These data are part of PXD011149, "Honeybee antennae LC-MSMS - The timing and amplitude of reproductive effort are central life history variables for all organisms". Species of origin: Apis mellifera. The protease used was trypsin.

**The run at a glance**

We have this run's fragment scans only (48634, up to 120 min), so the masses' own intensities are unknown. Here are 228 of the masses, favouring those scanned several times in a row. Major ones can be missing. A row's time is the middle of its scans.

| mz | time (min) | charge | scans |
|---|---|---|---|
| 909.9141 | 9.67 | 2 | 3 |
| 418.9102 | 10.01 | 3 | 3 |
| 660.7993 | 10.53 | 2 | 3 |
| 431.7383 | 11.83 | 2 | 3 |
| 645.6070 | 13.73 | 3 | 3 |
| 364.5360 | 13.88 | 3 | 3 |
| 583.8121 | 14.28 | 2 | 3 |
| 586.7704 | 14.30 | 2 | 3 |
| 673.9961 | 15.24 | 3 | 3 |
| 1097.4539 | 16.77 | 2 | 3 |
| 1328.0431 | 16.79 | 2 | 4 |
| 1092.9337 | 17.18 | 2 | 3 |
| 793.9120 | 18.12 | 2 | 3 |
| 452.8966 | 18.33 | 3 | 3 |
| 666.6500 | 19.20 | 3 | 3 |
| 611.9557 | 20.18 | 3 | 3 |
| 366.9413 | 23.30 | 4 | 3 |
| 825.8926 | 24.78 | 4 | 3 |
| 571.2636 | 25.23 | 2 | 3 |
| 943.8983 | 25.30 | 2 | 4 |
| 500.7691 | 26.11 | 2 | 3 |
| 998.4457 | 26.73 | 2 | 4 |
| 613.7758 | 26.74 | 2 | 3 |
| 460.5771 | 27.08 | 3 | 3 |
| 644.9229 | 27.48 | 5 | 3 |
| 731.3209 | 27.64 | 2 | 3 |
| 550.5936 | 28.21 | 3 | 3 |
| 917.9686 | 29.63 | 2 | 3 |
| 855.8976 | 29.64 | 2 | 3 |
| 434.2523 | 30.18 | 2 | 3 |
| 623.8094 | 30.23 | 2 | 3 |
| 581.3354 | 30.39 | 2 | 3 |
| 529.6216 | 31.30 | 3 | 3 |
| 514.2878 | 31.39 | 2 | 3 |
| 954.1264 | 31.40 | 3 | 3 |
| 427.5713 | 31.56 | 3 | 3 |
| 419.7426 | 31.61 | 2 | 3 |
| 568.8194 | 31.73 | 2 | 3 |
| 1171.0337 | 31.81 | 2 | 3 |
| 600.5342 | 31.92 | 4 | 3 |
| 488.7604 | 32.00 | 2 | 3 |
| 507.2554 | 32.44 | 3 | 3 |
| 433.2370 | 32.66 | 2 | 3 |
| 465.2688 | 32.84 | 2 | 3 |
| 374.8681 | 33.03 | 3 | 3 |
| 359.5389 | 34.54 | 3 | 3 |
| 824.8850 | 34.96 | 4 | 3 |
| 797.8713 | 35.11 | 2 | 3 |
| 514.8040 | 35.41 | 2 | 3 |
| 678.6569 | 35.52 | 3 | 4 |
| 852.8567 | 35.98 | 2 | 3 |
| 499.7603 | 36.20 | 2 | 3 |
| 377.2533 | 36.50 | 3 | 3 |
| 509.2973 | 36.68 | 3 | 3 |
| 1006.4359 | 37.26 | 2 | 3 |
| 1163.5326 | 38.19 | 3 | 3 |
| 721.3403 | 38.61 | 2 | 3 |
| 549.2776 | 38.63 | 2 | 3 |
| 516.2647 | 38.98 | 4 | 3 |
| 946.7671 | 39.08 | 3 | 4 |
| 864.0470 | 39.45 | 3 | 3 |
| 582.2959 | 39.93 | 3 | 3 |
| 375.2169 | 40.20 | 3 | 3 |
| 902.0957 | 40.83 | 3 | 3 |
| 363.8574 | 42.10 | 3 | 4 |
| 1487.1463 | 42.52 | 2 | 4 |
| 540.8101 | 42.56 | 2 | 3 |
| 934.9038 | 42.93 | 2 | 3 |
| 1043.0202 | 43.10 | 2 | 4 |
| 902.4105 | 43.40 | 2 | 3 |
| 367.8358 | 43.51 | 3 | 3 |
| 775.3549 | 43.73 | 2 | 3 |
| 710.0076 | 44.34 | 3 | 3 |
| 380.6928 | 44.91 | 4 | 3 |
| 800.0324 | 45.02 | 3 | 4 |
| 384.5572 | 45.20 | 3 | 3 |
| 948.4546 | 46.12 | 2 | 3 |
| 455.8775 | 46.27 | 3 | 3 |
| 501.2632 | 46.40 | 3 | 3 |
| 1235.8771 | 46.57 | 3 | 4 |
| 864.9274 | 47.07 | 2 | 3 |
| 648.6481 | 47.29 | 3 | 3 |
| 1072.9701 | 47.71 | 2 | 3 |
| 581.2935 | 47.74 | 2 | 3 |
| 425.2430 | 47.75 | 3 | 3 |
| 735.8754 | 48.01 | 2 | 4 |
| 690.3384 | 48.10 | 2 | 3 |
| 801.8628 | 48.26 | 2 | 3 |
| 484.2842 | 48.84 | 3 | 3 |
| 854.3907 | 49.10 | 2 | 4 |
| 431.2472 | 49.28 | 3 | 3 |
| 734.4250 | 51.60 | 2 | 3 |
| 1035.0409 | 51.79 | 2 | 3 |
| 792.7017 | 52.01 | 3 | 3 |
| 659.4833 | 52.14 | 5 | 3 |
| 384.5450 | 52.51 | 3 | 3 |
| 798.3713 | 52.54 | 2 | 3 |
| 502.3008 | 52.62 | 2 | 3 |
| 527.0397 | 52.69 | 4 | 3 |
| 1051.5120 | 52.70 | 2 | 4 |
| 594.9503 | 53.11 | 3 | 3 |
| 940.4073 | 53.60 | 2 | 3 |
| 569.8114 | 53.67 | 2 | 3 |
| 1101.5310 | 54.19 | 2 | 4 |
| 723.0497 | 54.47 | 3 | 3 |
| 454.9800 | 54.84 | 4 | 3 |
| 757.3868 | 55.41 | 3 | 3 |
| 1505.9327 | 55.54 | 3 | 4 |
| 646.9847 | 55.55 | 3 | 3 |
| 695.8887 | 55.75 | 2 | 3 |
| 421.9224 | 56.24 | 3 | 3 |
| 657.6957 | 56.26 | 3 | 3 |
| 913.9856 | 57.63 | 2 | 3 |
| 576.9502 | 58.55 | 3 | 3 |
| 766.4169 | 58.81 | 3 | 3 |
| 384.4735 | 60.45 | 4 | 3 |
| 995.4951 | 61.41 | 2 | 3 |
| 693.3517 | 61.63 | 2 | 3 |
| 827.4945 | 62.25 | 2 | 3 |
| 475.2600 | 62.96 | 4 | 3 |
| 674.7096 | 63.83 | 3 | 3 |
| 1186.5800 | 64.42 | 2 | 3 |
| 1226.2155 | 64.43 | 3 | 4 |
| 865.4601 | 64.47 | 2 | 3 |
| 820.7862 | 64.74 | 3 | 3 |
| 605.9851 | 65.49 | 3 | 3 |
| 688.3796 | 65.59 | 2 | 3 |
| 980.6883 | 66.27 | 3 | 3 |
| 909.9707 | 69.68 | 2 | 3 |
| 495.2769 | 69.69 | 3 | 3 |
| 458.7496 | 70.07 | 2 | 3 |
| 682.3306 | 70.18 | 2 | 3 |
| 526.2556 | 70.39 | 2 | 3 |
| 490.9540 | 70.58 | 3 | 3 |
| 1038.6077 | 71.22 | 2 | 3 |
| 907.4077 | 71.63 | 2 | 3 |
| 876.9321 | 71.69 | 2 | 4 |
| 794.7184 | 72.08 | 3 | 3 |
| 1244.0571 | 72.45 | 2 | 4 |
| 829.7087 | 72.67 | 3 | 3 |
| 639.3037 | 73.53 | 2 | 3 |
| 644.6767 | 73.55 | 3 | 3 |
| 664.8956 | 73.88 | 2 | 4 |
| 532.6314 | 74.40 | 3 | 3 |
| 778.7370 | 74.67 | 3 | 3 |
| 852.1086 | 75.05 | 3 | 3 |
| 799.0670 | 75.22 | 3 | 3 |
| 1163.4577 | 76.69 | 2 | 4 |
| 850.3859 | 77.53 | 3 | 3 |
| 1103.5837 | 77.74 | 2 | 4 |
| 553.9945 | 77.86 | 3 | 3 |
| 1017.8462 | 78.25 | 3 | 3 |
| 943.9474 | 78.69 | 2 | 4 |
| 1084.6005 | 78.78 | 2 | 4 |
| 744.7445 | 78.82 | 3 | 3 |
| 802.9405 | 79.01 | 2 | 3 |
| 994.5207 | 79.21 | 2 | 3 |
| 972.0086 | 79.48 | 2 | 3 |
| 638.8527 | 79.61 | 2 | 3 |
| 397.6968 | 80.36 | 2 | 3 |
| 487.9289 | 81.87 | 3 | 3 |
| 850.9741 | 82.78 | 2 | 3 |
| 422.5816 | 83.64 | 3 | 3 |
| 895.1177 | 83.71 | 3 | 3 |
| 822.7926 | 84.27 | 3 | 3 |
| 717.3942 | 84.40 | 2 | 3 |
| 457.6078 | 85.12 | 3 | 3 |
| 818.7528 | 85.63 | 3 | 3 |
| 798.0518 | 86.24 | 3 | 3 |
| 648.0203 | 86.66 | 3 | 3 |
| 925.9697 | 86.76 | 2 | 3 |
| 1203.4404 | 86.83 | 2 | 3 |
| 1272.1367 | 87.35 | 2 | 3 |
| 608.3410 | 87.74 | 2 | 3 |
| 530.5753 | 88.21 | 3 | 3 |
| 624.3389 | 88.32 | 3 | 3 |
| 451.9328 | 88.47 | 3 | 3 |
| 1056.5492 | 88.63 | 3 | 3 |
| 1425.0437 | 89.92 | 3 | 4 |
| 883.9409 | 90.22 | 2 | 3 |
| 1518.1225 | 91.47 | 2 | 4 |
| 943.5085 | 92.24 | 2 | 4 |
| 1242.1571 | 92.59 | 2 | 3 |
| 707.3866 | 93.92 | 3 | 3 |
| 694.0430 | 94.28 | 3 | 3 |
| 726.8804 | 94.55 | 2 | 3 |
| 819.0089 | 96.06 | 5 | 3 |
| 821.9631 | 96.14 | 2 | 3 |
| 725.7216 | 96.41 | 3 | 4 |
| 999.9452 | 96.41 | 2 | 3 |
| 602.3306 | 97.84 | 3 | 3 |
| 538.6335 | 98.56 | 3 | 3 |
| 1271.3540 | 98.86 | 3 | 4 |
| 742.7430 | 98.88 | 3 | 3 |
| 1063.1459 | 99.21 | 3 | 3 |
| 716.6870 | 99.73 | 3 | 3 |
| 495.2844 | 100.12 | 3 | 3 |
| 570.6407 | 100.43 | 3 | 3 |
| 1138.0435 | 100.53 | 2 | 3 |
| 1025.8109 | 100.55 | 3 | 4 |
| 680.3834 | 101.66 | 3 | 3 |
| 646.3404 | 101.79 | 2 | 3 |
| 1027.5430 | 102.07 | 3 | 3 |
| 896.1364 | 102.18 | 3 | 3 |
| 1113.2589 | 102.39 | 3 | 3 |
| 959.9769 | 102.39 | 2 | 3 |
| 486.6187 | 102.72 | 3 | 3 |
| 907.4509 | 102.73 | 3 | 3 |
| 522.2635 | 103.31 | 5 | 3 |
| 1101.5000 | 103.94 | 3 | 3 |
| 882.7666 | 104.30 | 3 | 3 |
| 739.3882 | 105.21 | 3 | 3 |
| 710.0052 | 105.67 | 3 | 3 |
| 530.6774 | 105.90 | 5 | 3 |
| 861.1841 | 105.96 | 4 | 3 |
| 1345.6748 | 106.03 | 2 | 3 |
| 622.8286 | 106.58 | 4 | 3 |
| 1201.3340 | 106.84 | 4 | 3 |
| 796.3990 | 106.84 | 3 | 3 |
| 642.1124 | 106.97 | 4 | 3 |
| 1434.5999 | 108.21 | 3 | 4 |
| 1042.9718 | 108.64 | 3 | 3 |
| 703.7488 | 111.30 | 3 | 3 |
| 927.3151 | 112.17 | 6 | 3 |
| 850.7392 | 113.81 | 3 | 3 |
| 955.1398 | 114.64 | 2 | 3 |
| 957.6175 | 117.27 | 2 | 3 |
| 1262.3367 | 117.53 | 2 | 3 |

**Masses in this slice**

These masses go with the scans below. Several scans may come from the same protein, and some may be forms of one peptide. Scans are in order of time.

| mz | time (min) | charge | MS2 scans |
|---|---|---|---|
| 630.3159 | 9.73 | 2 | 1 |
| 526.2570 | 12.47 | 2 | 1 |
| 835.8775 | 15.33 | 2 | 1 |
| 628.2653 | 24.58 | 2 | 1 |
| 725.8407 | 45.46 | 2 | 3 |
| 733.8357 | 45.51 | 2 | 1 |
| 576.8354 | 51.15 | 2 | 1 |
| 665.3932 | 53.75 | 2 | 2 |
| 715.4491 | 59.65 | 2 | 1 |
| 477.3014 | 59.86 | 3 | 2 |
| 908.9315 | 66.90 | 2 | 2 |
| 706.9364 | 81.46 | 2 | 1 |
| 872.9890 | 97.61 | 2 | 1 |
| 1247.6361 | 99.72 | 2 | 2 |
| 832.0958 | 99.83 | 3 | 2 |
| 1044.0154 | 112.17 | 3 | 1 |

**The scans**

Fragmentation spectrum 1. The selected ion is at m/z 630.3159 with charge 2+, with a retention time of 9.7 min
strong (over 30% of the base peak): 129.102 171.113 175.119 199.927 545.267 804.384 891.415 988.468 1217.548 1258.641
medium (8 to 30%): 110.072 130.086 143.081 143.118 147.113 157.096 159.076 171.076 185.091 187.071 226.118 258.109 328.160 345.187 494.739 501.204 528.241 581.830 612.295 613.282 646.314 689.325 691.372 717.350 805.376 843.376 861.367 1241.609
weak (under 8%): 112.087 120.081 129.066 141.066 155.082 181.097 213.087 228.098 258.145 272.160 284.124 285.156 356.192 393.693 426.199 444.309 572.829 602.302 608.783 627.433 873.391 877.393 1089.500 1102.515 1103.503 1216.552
Proposed sequence: AVTPSSATPSGER - confident, 99%
Protein: Trafficking kinesin-binding protein milt isoform X1 (LOC410101, A0A7M7LSZ7)
Fragment assignments:
y10 988.468
y9 891.415
y5 545.267
y8 804.384
y1 175.119
b2 171.113
y6 646.314
a2 143.118
y7 717.350
int PS-CO 157.096
int PS 185.091
y5-NH3 528.241
y10++ 494.739
int GE 187.071
int SA 159.076
int SA-H2O 141.066
b3 272.160
y8-H2O++ 393.693
R-NH3 immonium 112.087

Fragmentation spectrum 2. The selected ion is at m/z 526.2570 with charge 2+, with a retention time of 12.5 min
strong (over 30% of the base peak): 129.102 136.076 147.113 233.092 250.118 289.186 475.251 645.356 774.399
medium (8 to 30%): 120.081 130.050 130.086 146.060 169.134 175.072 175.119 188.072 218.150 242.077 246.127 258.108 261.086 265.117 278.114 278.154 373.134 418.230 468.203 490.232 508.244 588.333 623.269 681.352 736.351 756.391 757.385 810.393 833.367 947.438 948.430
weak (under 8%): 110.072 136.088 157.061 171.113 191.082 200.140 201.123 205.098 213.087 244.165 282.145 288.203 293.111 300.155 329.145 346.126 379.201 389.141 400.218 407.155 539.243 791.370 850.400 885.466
Proposed sequence: NYEGIGEAAK - confident, 99%
Protein: Transmembrane emp24 domain-containing protein bai (LOC409026, A0A7M7R370)
Fragment assignments:
a2 250.118
y7 645.356
Y immonium 136.076
y8 774.399
y5 475.251
y1-H2O 129.102
y3 289.186
y1 147.113
int GEA 258.108
b2-NH3 261.086
y8-H2O 756.391
y2 218.150
y1-NH3 130.086
y6 588.333
b2 278.114
int YE-CO 265.117
y4 418.230
y4-H2O 400.218
b3 407.155
y2-H2O 200.140
int GEAA 329.145
int YE 293.111
y2-NH3 201.123
int EGI 300.155
int EGI-H2O 282.145
int GI 171.113
b3-H2O 389.141
Probably mixed in: DSNLDETMK [z=2] - y2 278.154, y3 379.201, y4 508.244, y5 623.269, y6 736.351, y7 850.400

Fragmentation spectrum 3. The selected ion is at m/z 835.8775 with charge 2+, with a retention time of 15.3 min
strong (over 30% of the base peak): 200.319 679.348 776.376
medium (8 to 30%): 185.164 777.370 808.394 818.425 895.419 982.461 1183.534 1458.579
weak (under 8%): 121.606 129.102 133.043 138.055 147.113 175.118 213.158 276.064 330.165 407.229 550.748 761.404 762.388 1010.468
Proposed sequence: LVC(cam)DSNSSTMSSVQR - probable, 90%
Protein: Malic enzyme (LOC411813, A0A7M7R5R9)
Fragment assignments:
y13 1458.579
a2 185.164
y11 1183.534
y9 982.461
y8 895.419
y7 808.394
C(cam) immonium 133.043
y1 175.118
b2 213.158

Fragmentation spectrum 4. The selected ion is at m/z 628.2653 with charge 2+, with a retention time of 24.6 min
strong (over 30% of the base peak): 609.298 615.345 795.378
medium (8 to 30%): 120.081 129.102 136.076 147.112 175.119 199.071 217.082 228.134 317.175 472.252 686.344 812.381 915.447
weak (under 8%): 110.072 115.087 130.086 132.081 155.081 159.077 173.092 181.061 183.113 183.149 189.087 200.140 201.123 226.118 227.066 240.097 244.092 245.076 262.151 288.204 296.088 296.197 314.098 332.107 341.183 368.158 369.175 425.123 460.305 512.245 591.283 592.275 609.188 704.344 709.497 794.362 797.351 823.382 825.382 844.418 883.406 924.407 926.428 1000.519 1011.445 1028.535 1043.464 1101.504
Proposed sequence: EDSEWPSYSR - confident, 99%
Protein: Carboxylic ester hydrolase (AChE-2, A0A087ZSR6)
Fragment assignments:
y5 609.298
y6 795.378
Y immonium 136.076
y1 175.119
a2 217.082
y8 1011.445
y4 512.245
b2 245.076
b2-H2O 227.066
b3-H2O 314.098
y5-NH3 592.275
y5-H2O 591.283
y2 262.151
b3 332.107

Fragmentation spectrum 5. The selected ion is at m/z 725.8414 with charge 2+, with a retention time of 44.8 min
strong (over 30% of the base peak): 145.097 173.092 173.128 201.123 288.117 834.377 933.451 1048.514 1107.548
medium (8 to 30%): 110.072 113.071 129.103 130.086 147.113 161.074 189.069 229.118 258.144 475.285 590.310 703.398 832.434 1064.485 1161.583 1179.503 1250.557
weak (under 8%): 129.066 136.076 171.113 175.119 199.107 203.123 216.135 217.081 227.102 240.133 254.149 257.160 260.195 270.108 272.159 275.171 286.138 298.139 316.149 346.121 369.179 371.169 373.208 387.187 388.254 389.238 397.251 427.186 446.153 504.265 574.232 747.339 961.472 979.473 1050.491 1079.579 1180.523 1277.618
Proposed sequence: SLADMVSNEDLEK - confident, 99%
Protein: Malic enzyme (LOC411813, A0A7M7R5R9)
Fragment assignments:
b2 201.123
a2 173.128
y7 834.377
y8 933.451
y1-H2O 129.103
y10 1179.503
y9 1064.485
y2-H2O 258.144
y1 147.113
y1-NH3 130.086
y11 1250.557
y3 389.238
b4 387.187
y6 747.339
b4-H2O 369.179
y4 504.265
b3 272.159
int SNED 446.153
b3-H2O 254.149
Probably mixed in: TADISEELDSIQK [z=2] - b2 173.092, y2 275.171, b3 288.117, y3 388.254, y4 475.285, y5 590.310, y6 703.398, y7 832.434, y9 1048.514

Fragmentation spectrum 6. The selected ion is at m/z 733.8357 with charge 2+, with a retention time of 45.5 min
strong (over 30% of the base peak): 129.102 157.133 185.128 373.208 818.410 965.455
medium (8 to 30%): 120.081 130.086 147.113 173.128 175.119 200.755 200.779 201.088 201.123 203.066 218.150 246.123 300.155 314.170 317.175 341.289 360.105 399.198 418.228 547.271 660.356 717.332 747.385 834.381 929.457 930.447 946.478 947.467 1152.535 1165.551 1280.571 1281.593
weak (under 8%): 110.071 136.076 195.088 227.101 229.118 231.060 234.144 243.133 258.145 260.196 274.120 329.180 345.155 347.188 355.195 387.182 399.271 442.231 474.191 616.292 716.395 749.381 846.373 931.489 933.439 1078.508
Compared with scan 5, this peptide measures about 15.99 Da heavier. Recurring here: scan 5's b2, b4, y1 and y8.
Proposed sequence: SLADM(ox)VSNEDLEK - probable, 90%
Protein: Malic enzyme (LOC411813, A0A7M7R5R9)
Fragment assignments:
y1-H2O 129.102
y1 147.113
a2 173.128
b2 201.123
y1-NH3 130.086
b8 834.381
y8 933.439
b4 387.182
y2-H2O 258.145
y5-NH3 616.292
Probably mixed in: ALDSMQASLEAEAK [z=2] - b2 185.128, y2 218.150, b3 300.155, y4 418.228, y5 547.271, y6 660.356, y7 747.385, y9 946.478

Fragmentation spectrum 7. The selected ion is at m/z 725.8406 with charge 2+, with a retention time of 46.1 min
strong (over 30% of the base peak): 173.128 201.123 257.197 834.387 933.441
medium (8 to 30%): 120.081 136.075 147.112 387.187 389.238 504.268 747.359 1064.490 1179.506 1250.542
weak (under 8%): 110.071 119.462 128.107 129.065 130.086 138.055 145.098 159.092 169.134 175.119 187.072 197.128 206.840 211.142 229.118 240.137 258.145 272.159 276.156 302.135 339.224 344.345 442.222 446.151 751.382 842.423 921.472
The same precursor as scan 5. Shared peaks include scan 5's y1, y3, y4, y7, y8, y9, y10 and y11.
Proposed sequence: SLADMVSNEDLEK - confident, 99%
Protein: Malic enzyme (LOC411813, A0A7M7R5R9)
Fragment assignments:
a2 173.128
y7 834.387
b2 201.123
y8 933.441
y10 1179.506
y11 1250.542
y9 1064.490
y6 747.359
y3 389.238
y1 147.112
b4 387.187
y4 504.268
int DL 229.118
y2-H2O 258.145
int SNED 446.151
y2 276.156
y1-NH3 130.086
int AD 187.072
b3 272.159

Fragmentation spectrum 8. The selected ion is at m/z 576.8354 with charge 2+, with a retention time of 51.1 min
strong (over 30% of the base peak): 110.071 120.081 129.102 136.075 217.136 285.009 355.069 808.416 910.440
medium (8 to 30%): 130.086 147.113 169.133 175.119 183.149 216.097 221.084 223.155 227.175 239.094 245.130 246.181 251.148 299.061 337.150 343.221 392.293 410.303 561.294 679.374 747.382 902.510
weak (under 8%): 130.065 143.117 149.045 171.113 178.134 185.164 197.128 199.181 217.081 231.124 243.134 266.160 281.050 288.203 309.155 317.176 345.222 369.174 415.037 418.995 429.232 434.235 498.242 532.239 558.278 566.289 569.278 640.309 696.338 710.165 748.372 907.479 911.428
Proposed sequence: HIDSLLEVVK - confident, 99%
Protein: Malic enzyme (LOC411813, A0A7M7R5R9)
Fragment assignments:
H immonium 110.071
y1-H2O 129.102
b7 808.416
a2 223.155
y1 147.113
y8 902.510
b2 251.148
y1-NH3 130.086
b6 679.374
y2 246.181
b5 566.289
b8 907.479
int IDSL 429.232

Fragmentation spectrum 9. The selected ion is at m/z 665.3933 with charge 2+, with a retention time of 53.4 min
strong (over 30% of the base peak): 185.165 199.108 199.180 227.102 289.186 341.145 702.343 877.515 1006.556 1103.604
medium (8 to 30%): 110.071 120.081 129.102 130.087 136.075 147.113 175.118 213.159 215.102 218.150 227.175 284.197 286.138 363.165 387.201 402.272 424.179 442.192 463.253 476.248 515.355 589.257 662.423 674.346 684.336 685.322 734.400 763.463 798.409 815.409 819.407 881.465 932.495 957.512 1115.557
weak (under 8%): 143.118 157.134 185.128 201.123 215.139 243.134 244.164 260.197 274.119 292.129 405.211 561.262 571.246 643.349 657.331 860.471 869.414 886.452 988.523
Proposed sequence: IIPENTFLIAAK - confident, 99%
Protein: Malic enzyme (LOC411813, A0A7M7R5R9)
Fragment assignments:
y10 1103.604
y8 877.515
a2 199.180
y9 1006.556
int PE-CO 199.108
int PENTFL 702.343
int PE 227.102
y3 289.186
int PEN 341.145
y1 147.113
y1-H2O 129.102
y5 515.355
y6 662.423
y2 218.150
F immonium 120.081
y4 402.272
int NTFL 476.248
int PENTF 589.257
y1-NH3 130.087
b2 227.175
int PENT 442.192
int NTF 363.165
b7-NH3 798.409
y2-NH3 201.123
int IA-CO 157.134
int IA 185.128

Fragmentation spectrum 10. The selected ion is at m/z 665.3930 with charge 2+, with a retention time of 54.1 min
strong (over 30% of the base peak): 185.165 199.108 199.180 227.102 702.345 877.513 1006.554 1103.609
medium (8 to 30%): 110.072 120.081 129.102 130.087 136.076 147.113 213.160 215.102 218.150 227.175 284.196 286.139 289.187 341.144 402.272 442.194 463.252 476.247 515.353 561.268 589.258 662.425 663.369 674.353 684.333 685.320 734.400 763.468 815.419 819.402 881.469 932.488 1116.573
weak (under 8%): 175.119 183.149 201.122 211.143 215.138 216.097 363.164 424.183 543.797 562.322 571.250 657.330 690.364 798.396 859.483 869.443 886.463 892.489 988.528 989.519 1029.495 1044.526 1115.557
The same precursor as scan 9. The peaks in common include scan 9's y2, y3, y4, y5, y6, y8, y9 and y10.
Proposed sequence: IIPENTFLIAAK - confident, 99%
Protein: Malic enzyme (LOC411813, A0A7M7R5R9)
Fragment assignments:
y10 1103.609
y8 877.513
a2 199.180
y9 1006.554
int PE-CO 199.108
int PENTFL 702.345
int PE 227.102
y1 147.113
y1-H2O 129.102
y3 289.187
int PEN 341.144
y6 662.425
F immonium 120.081
y2 218.150
y1-NH3 130.087
y7 763.468
y4 402.272
y5 515.353
int NTFL 476.247
int PENT 442.194
b2 227.175
int PENTF 589.258
y10-NH3++ 543.797
int NTF 363.164
y2-NH3 201.122
int IP 211.143
int IP-CO 183.149
int NT 216.097
b7-NH3 798.396
Probably mixed in: VIAYFATVGASTK [z=2] - b2 213.160, b3 284.196, y5 463.252, y6 562.322, y7 663.369, y8 734.400, y9 881.469

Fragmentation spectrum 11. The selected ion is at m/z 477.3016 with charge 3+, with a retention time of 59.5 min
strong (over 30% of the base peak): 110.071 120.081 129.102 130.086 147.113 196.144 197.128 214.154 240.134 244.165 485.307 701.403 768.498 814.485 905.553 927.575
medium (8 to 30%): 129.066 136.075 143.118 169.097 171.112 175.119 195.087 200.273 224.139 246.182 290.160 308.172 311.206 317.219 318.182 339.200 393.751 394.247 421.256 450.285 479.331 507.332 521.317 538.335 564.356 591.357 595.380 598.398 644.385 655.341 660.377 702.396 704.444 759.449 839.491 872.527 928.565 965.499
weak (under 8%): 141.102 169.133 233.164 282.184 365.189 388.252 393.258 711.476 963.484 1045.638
Proposed sequence: QILGIHGLLPAAVK - confident, 99%
Protein: Malic enzyme (LOC411813, A0A7M7R5R9)
Fragment assignments:
y5 485.307
H immonium 110.071
y9 905.553
b7-H2O 701.403
b9-H2O 927.575
y1 147.113
y8 768.498
y1-H2O 129.102
y1-NH3 130.086
int PAA 240.134
b8-H2O 814.485
a2 214.154
b6-H2O 644.385
b4-H2O 394.247
b9-NH3 928.565
b7-NH3 702.396
b5-H2O 507.332
int LGIH 421.256
int PAAV 339.200
y2 246.182
int PA 169.097
y3 317.219
int LG-CO 143.118
y6 598.398
int GIH 308.172
int LG 171.112
b2-H2O 224.139
int HG 195.087
y11++ 538.335
int PA-CO 141.102
y4 388.252
y7 711.476

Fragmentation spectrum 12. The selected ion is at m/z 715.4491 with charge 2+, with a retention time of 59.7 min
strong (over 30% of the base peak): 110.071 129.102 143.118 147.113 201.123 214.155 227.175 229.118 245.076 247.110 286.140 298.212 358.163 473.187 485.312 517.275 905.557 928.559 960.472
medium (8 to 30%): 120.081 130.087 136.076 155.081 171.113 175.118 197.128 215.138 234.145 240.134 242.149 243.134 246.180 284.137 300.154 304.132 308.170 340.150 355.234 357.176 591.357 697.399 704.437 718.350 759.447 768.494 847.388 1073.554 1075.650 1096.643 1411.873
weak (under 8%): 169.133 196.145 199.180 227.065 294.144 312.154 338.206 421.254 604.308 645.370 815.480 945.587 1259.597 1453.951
Same neutral mass as scan 11, at another charge and at about the same time. The peaks in common include that scan's y1, y2, y5, y8 and y9.
Proposed sequence: QILGIHGLLPAAVK - confident, 99%
Protein: Malic enzyme (LOC411813, A0A7M7R5R9)
Fragment assignments:
y9 905.557
y1-H2O 129.102
b9-NH3 928.559
y1 147.113
y5 485.312
a2 214.155
H immonium 110.071
y1-NH3 130.087
y8 768.494
b2 242.149
int PAA 240.134
y2 246.180
int GIH 308.170
y11 1075.650
b3 355.234
b11-NH3 1096.643
b3-NH3 338.206
b9 945.587
int LGIH 421.254
b8-NH3 815.480
b6-NH3 645.370
Probably mixed in: AVDALLENSPWSK [z=2] - b2 171.113, y2 234.145, b3 286.140, b4 357.176, y4 517.275, y5 604.308, y6 718.350, y7 847.388, y8 960.472, y9 1073.554

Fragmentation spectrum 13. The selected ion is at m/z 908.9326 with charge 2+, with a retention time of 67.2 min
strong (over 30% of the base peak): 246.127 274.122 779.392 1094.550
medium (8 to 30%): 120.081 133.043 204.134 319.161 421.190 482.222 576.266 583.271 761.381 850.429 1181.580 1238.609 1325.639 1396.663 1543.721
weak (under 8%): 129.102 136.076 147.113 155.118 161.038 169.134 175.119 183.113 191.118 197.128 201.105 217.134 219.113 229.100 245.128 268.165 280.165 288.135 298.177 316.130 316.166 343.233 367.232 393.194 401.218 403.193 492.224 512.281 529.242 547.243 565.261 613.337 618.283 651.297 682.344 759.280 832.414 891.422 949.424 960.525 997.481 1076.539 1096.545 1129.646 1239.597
Proposed sequence: C(cam)IFASGSPFAPVTYDGK - confident, 99%
Protein: Malic enzyme (LOC411813, A0A7M7R5R9)
Fragment assignments:
a2 246.127
y7 779.392
b2 274.122
y10 1094.550
b3 421.190
y5 583.271
y8 850.429
y13 1325.639
int PVTYD 576.266
F immonium 120.081
y3 319.161
y4 482.222
y14 1396.663
a1 133.043
y11 1181.580
y12 1238.609
y7-H2O 761.381
y2 204.134
int PFA 316.166
int PV 197.128
int PV-CO 169.134
b4 492.224
int PF 245.128
int FA 219.113
y1-H2O 129.102
int PVT 298.177
a3 393.194
int APV 268.165
int PVT-H2O 280.165
y8-H2O 832.414
y10-H2O 1076.539
int FA-CO 191.118
Y immonium 136.076
y1 147.113
int PF-CO 217.134
int PFAPVT 613.337
y6 682.344
y5-H2O 565.261
b9-H2O 949.424

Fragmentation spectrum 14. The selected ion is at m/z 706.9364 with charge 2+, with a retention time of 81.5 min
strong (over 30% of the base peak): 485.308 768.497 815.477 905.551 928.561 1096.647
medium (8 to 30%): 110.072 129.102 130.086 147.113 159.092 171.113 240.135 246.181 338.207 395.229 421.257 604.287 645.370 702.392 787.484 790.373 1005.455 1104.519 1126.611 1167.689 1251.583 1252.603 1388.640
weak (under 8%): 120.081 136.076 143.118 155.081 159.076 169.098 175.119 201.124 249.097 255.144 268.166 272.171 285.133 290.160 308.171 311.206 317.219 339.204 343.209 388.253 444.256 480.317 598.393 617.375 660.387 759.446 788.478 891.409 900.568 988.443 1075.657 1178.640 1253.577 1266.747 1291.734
Compared with scan 11, the neutral mass is about 17.02 Da lighter. Shared peaks include that scan's y1, y2, y3, y4, y5, y6, y8 and y9.
Proposed sequence: (pyro)-QILGIHGLLPAAVK - confident, 99%
Protein: Malic enzyme (LOC411813, A0A7M7R5R9)
Fragment assignments:
b9 928.561
y9 905.551
b8 815.477
y8 768.497
y5 485.308
b11 1096.647
H immonium 110.072
b7 702.392
b12 1167.689
b6 645.370
y1 147.113
y1-H2O 129.102
b4 395.229
b3 338.207
y1-NH3 130.086
y2 246.181
int PAA 240.135
a8 787.484
int LGIH 421.257
y3 317.219
int PA 169.098
int GIH 308.171
a6 617.375
y6 598.393
int PAAV 339.204
b13 1266.747
y11 1075.657
y4 388.253
a9 900.568
Probably mixed in: IGTESLQHFVNTWC(cam)TAPR [z=3] - b2 171.113, y1 175.119, y2 272.171, y3 343.209, y4 444.256, y5 604.287, y7 891.409, y8 1005.455, y9 1104.519

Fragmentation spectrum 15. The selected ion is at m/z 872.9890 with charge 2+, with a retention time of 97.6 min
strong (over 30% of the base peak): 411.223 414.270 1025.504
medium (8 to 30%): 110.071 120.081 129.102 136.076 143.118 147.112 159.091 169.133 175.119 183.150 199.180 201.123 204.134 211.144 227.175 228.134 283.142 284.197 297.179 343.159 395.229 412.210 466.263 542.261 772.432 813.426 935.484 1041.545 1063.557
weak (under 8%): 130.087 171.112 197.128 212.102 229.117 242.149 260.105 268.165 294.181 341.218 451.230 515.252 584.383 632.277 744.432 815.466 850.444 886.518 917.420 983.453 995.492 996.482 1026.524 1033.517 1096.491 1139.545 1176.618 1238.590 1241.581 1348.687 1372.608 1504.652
Proposed sequence: ILGLGDLGAYGMGIPIGK - confident, 99%
Protein: Malic enzyme (LOC411813, A0A7M7R5R9)
Fragment assignments:
y4 414.270
b3 284.197
a2 199.180
y2 204.134
Y immonium 136.076
y1-H2O 129.102
b2 227.175
y11 1063.557
y8 772.432
int GLGD 343.159
y1 147.112
int GLG 228.134
int GIP 268.165
int LGA 242.149
y1-NH3 130.087
y14 1348.687
int LGLG 341.218

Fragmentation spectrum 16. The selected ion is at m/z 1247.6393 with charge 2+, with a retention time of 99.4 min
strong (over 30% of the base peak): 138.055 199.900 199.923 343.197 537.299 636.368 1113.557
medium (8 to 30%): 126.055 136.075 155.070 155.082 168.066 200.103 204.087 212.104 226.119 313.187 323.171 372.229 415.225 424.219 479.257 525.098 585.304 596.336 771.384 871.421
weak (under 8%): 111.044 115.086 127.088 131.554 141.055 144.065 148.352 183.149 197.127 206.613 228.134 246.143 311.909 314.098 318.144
Proposed sequence: AQLYDTTYKPSIPPIYNWPNL - probable, 90%
Protein: Malic enzyme (LOC411813, A0A7M7R5R9)
Fragment assignments:
y3 343.197
y9 1113.557
int PPIYNW 771.384
int PPIYN 585.304
b3 313.187
b2 200.103
Y immonium 136.075
y2 246.143
y2-H2O 228.134

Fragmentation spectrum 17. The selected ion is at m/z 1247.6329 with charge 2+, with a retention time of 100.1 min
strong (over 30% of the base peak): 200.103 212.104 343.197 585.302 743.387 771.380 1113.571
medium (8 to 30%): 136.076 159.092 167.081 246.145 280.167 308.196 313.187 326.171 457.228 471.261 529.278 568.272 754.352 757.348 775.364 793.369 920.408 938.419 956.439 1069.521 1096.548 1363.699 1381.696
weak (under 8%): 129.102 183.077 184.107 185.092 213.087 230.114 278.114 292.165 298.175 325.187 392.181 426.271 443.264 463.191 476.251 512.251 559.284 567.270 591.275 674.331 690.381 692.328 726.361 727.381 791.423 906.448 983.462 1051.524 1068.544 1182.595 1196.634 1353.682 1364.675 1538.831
Same precursor as scan 16. Shared peaks include that scan's b2, b3, y2, y3 and y9.
Proposed sequence: AQLYDTTYKPSIPPIYNWPNL - confident, 99%
Protein: Malic enzyme (LOC411813, A0A7M7R5R9)
Fragment assignments:
y3 343.197
y9 1113.571
int PPIYNW 771.380
int PN 212.104
b2 200.103
int PPIYN 585.302
b12 1381.696
y4 529.278
b3 313.187
y2 246.145
int PPIY 471.261
y3-NH3 326.171
b7-H2O 775.364
y9-NH3 1096.548
b8-H2O 938.419
int IPP 308.196
int PSI-H2O 280.167
Y immonium 136.076
b7 793.369
b8 956.439
int PS-H2O 167.081
W immonium 159.092
b12-H2O 1363.699
b5 591.275
int KPSI 426.271
y4-NH3 512.251
int PIYNW 674.331
y3-H2O 325.187
int PN-CO 184.107
b2-NH3 183.077
b12-NH3 1364.675
int YN 278.114
b4 476.251
y13 1538.831
b6 692.328
int LYD 392.181
int PSI 298.175
int YK 292.165
int PS 185.092

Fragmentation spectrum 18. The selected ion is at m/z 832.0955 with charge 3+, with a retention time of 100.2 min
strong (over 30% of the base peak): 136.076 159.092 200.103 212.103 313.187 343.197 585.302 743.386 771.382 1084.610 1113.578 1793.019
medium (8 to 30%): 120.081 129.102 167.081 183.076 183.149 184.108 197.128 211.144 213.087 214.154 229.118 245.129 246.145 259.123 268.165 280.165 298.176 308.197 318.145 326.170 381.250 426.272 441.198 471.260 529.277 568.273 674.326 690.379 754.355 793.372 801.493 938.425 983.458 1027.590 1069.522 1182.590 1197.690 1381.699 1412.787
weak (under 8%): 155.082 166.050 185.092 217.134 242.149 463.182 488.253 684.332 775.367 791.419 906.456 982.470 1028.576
Same neutral mass as scan 16, in a different charge state. Shared peaks include scan 16's b2, b3, y2, y3 and y9.
Proposed sequence: AQLYDTTYKPSIPPIYNWPNL - probable, 90%
Protein: Malic enzyme (LOC411813, A0A7M7R5R9)
Fragment assignments:
y3 343.197
b2 200.103
int PPIYNW 771.382
int PPIYN 585.302
W immonium 159.092
y9 1113.578
Y immonium 136.076
b3 313.187
y3-NH3 326.170
b2-NH3 183.076
y2 246.145
int IPP 308.197
int PPIY 471.260
int PSI-H2O 280.165
b12 1381.699
b8-H2O 938.425
b7 793.372
int KPSI 426.272
y4 529.277
y2-NH3 229.118
int PSI 298.176
int PIYNW 674.326
b7-H2O 775.367
int PIYN 488.253
Probably mixed in: QITDMLPGIISQLGPEGVTQLKR [z=3] - b2 242.149, y7 801.493, y9 1027.590, y10 1084.610, y11 1197.690, y13 1412.787, y17 1793.019

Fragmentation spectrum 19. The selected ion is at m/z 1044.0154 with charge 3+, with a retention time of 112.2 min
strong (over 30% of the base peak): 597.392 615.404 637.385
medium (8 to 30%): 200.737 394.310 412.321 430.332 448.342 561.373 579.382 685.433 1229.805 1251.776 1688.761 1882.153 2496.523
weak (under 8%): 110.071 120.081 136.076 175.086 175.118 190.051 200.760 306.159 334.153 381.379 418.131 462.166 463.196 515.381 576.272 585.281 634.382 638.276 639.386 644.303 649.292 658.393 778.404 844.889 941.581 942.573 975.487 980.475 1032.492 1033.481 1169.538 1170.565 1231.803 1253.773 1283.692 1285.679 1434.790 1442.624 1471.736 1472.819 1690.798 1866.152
Proposed sequence: not identified

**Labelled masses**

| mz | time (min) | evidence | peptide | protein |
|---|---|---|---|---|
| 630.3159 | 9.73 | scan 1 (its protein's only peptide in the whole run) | AVTPSSATPSGER | Trafficking kinesin-binding protein milt isoform X1 (A0A7M7LSZ7) (rests on one peptide) |
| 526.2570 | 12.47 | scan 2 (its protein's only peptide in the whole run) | NYEGIGEAAK | Transmembrane emp24 domain-containing protein bai (A0A7M7R370) (rests on one peptide) |
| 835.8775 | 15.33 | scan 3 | LVC(cam)DSNSSTMSSVQR | Malic enzyme (A0A7M7R5R9) |
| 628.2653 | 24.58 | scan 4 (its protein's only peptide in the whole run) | EDSEWPSYSR | AChE-2 (rests on one peptide) |
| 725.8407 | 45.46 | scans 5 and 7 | SLADMVSNEDLEK | Malic enzyme (A0A7M7R5R9) |
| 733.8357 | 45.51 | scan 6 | SLADM(ox)VSNEDLEK | Malic enzyme (A0A7M7R5R9) |
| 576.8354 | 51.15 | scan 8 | HIDSLLEVVK | Malic enzyme (A0A7M7R5R9) |
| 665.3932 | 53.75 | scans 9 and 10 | IIPENTFLIAAK | Malic enzyme (A0A7M7R5R9) |
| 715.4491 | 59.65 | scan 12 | QILGIHGLLPAAVK | Malic enzyme (A0A7M7R5R9) |
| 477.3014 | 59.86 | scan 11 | QILGIHGLLPAAVK | Malic enzyme (A0A7M7R5R9) |
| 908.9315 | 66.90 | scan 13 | C(cam)IFASGSPFAPVTYDGK | Malic enzyme (A0A7M7R5R9) |
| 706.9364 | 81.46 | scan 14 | (pyro)-QILGIHGLLPAAVK | Malic enzyme (A0A7M7R5R9) |
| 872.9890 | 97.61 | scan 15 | ILGLGDLGAYGMGIPIGK | Malic enzyme (A0A7M7R5R9) |
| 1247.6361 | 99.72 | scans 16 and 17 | AQLYDTTYKPSIPPIYNWPNL | Malic enzyme (A0A7M7R5R9) |
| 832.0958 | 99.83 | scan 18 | AQLYDTTYKPSIPPIYNWPNL | Malic enzyme (A0A7M7R5R9) |
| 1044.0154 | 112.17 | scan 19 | unknown | - |

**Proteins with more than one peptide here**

- Scans 3, 5, 6, 7, 8, 9, 10, 11, 12, 13, 14, 15, 16, 17 and 18: 8 peptides of Malic enzyme (LOC411813, A0A7M7R5R9). These scans cover residues 56-70, 110-123, 230-247, 436-445, 504-520, 547-571 and 617-637 of its 637 residues.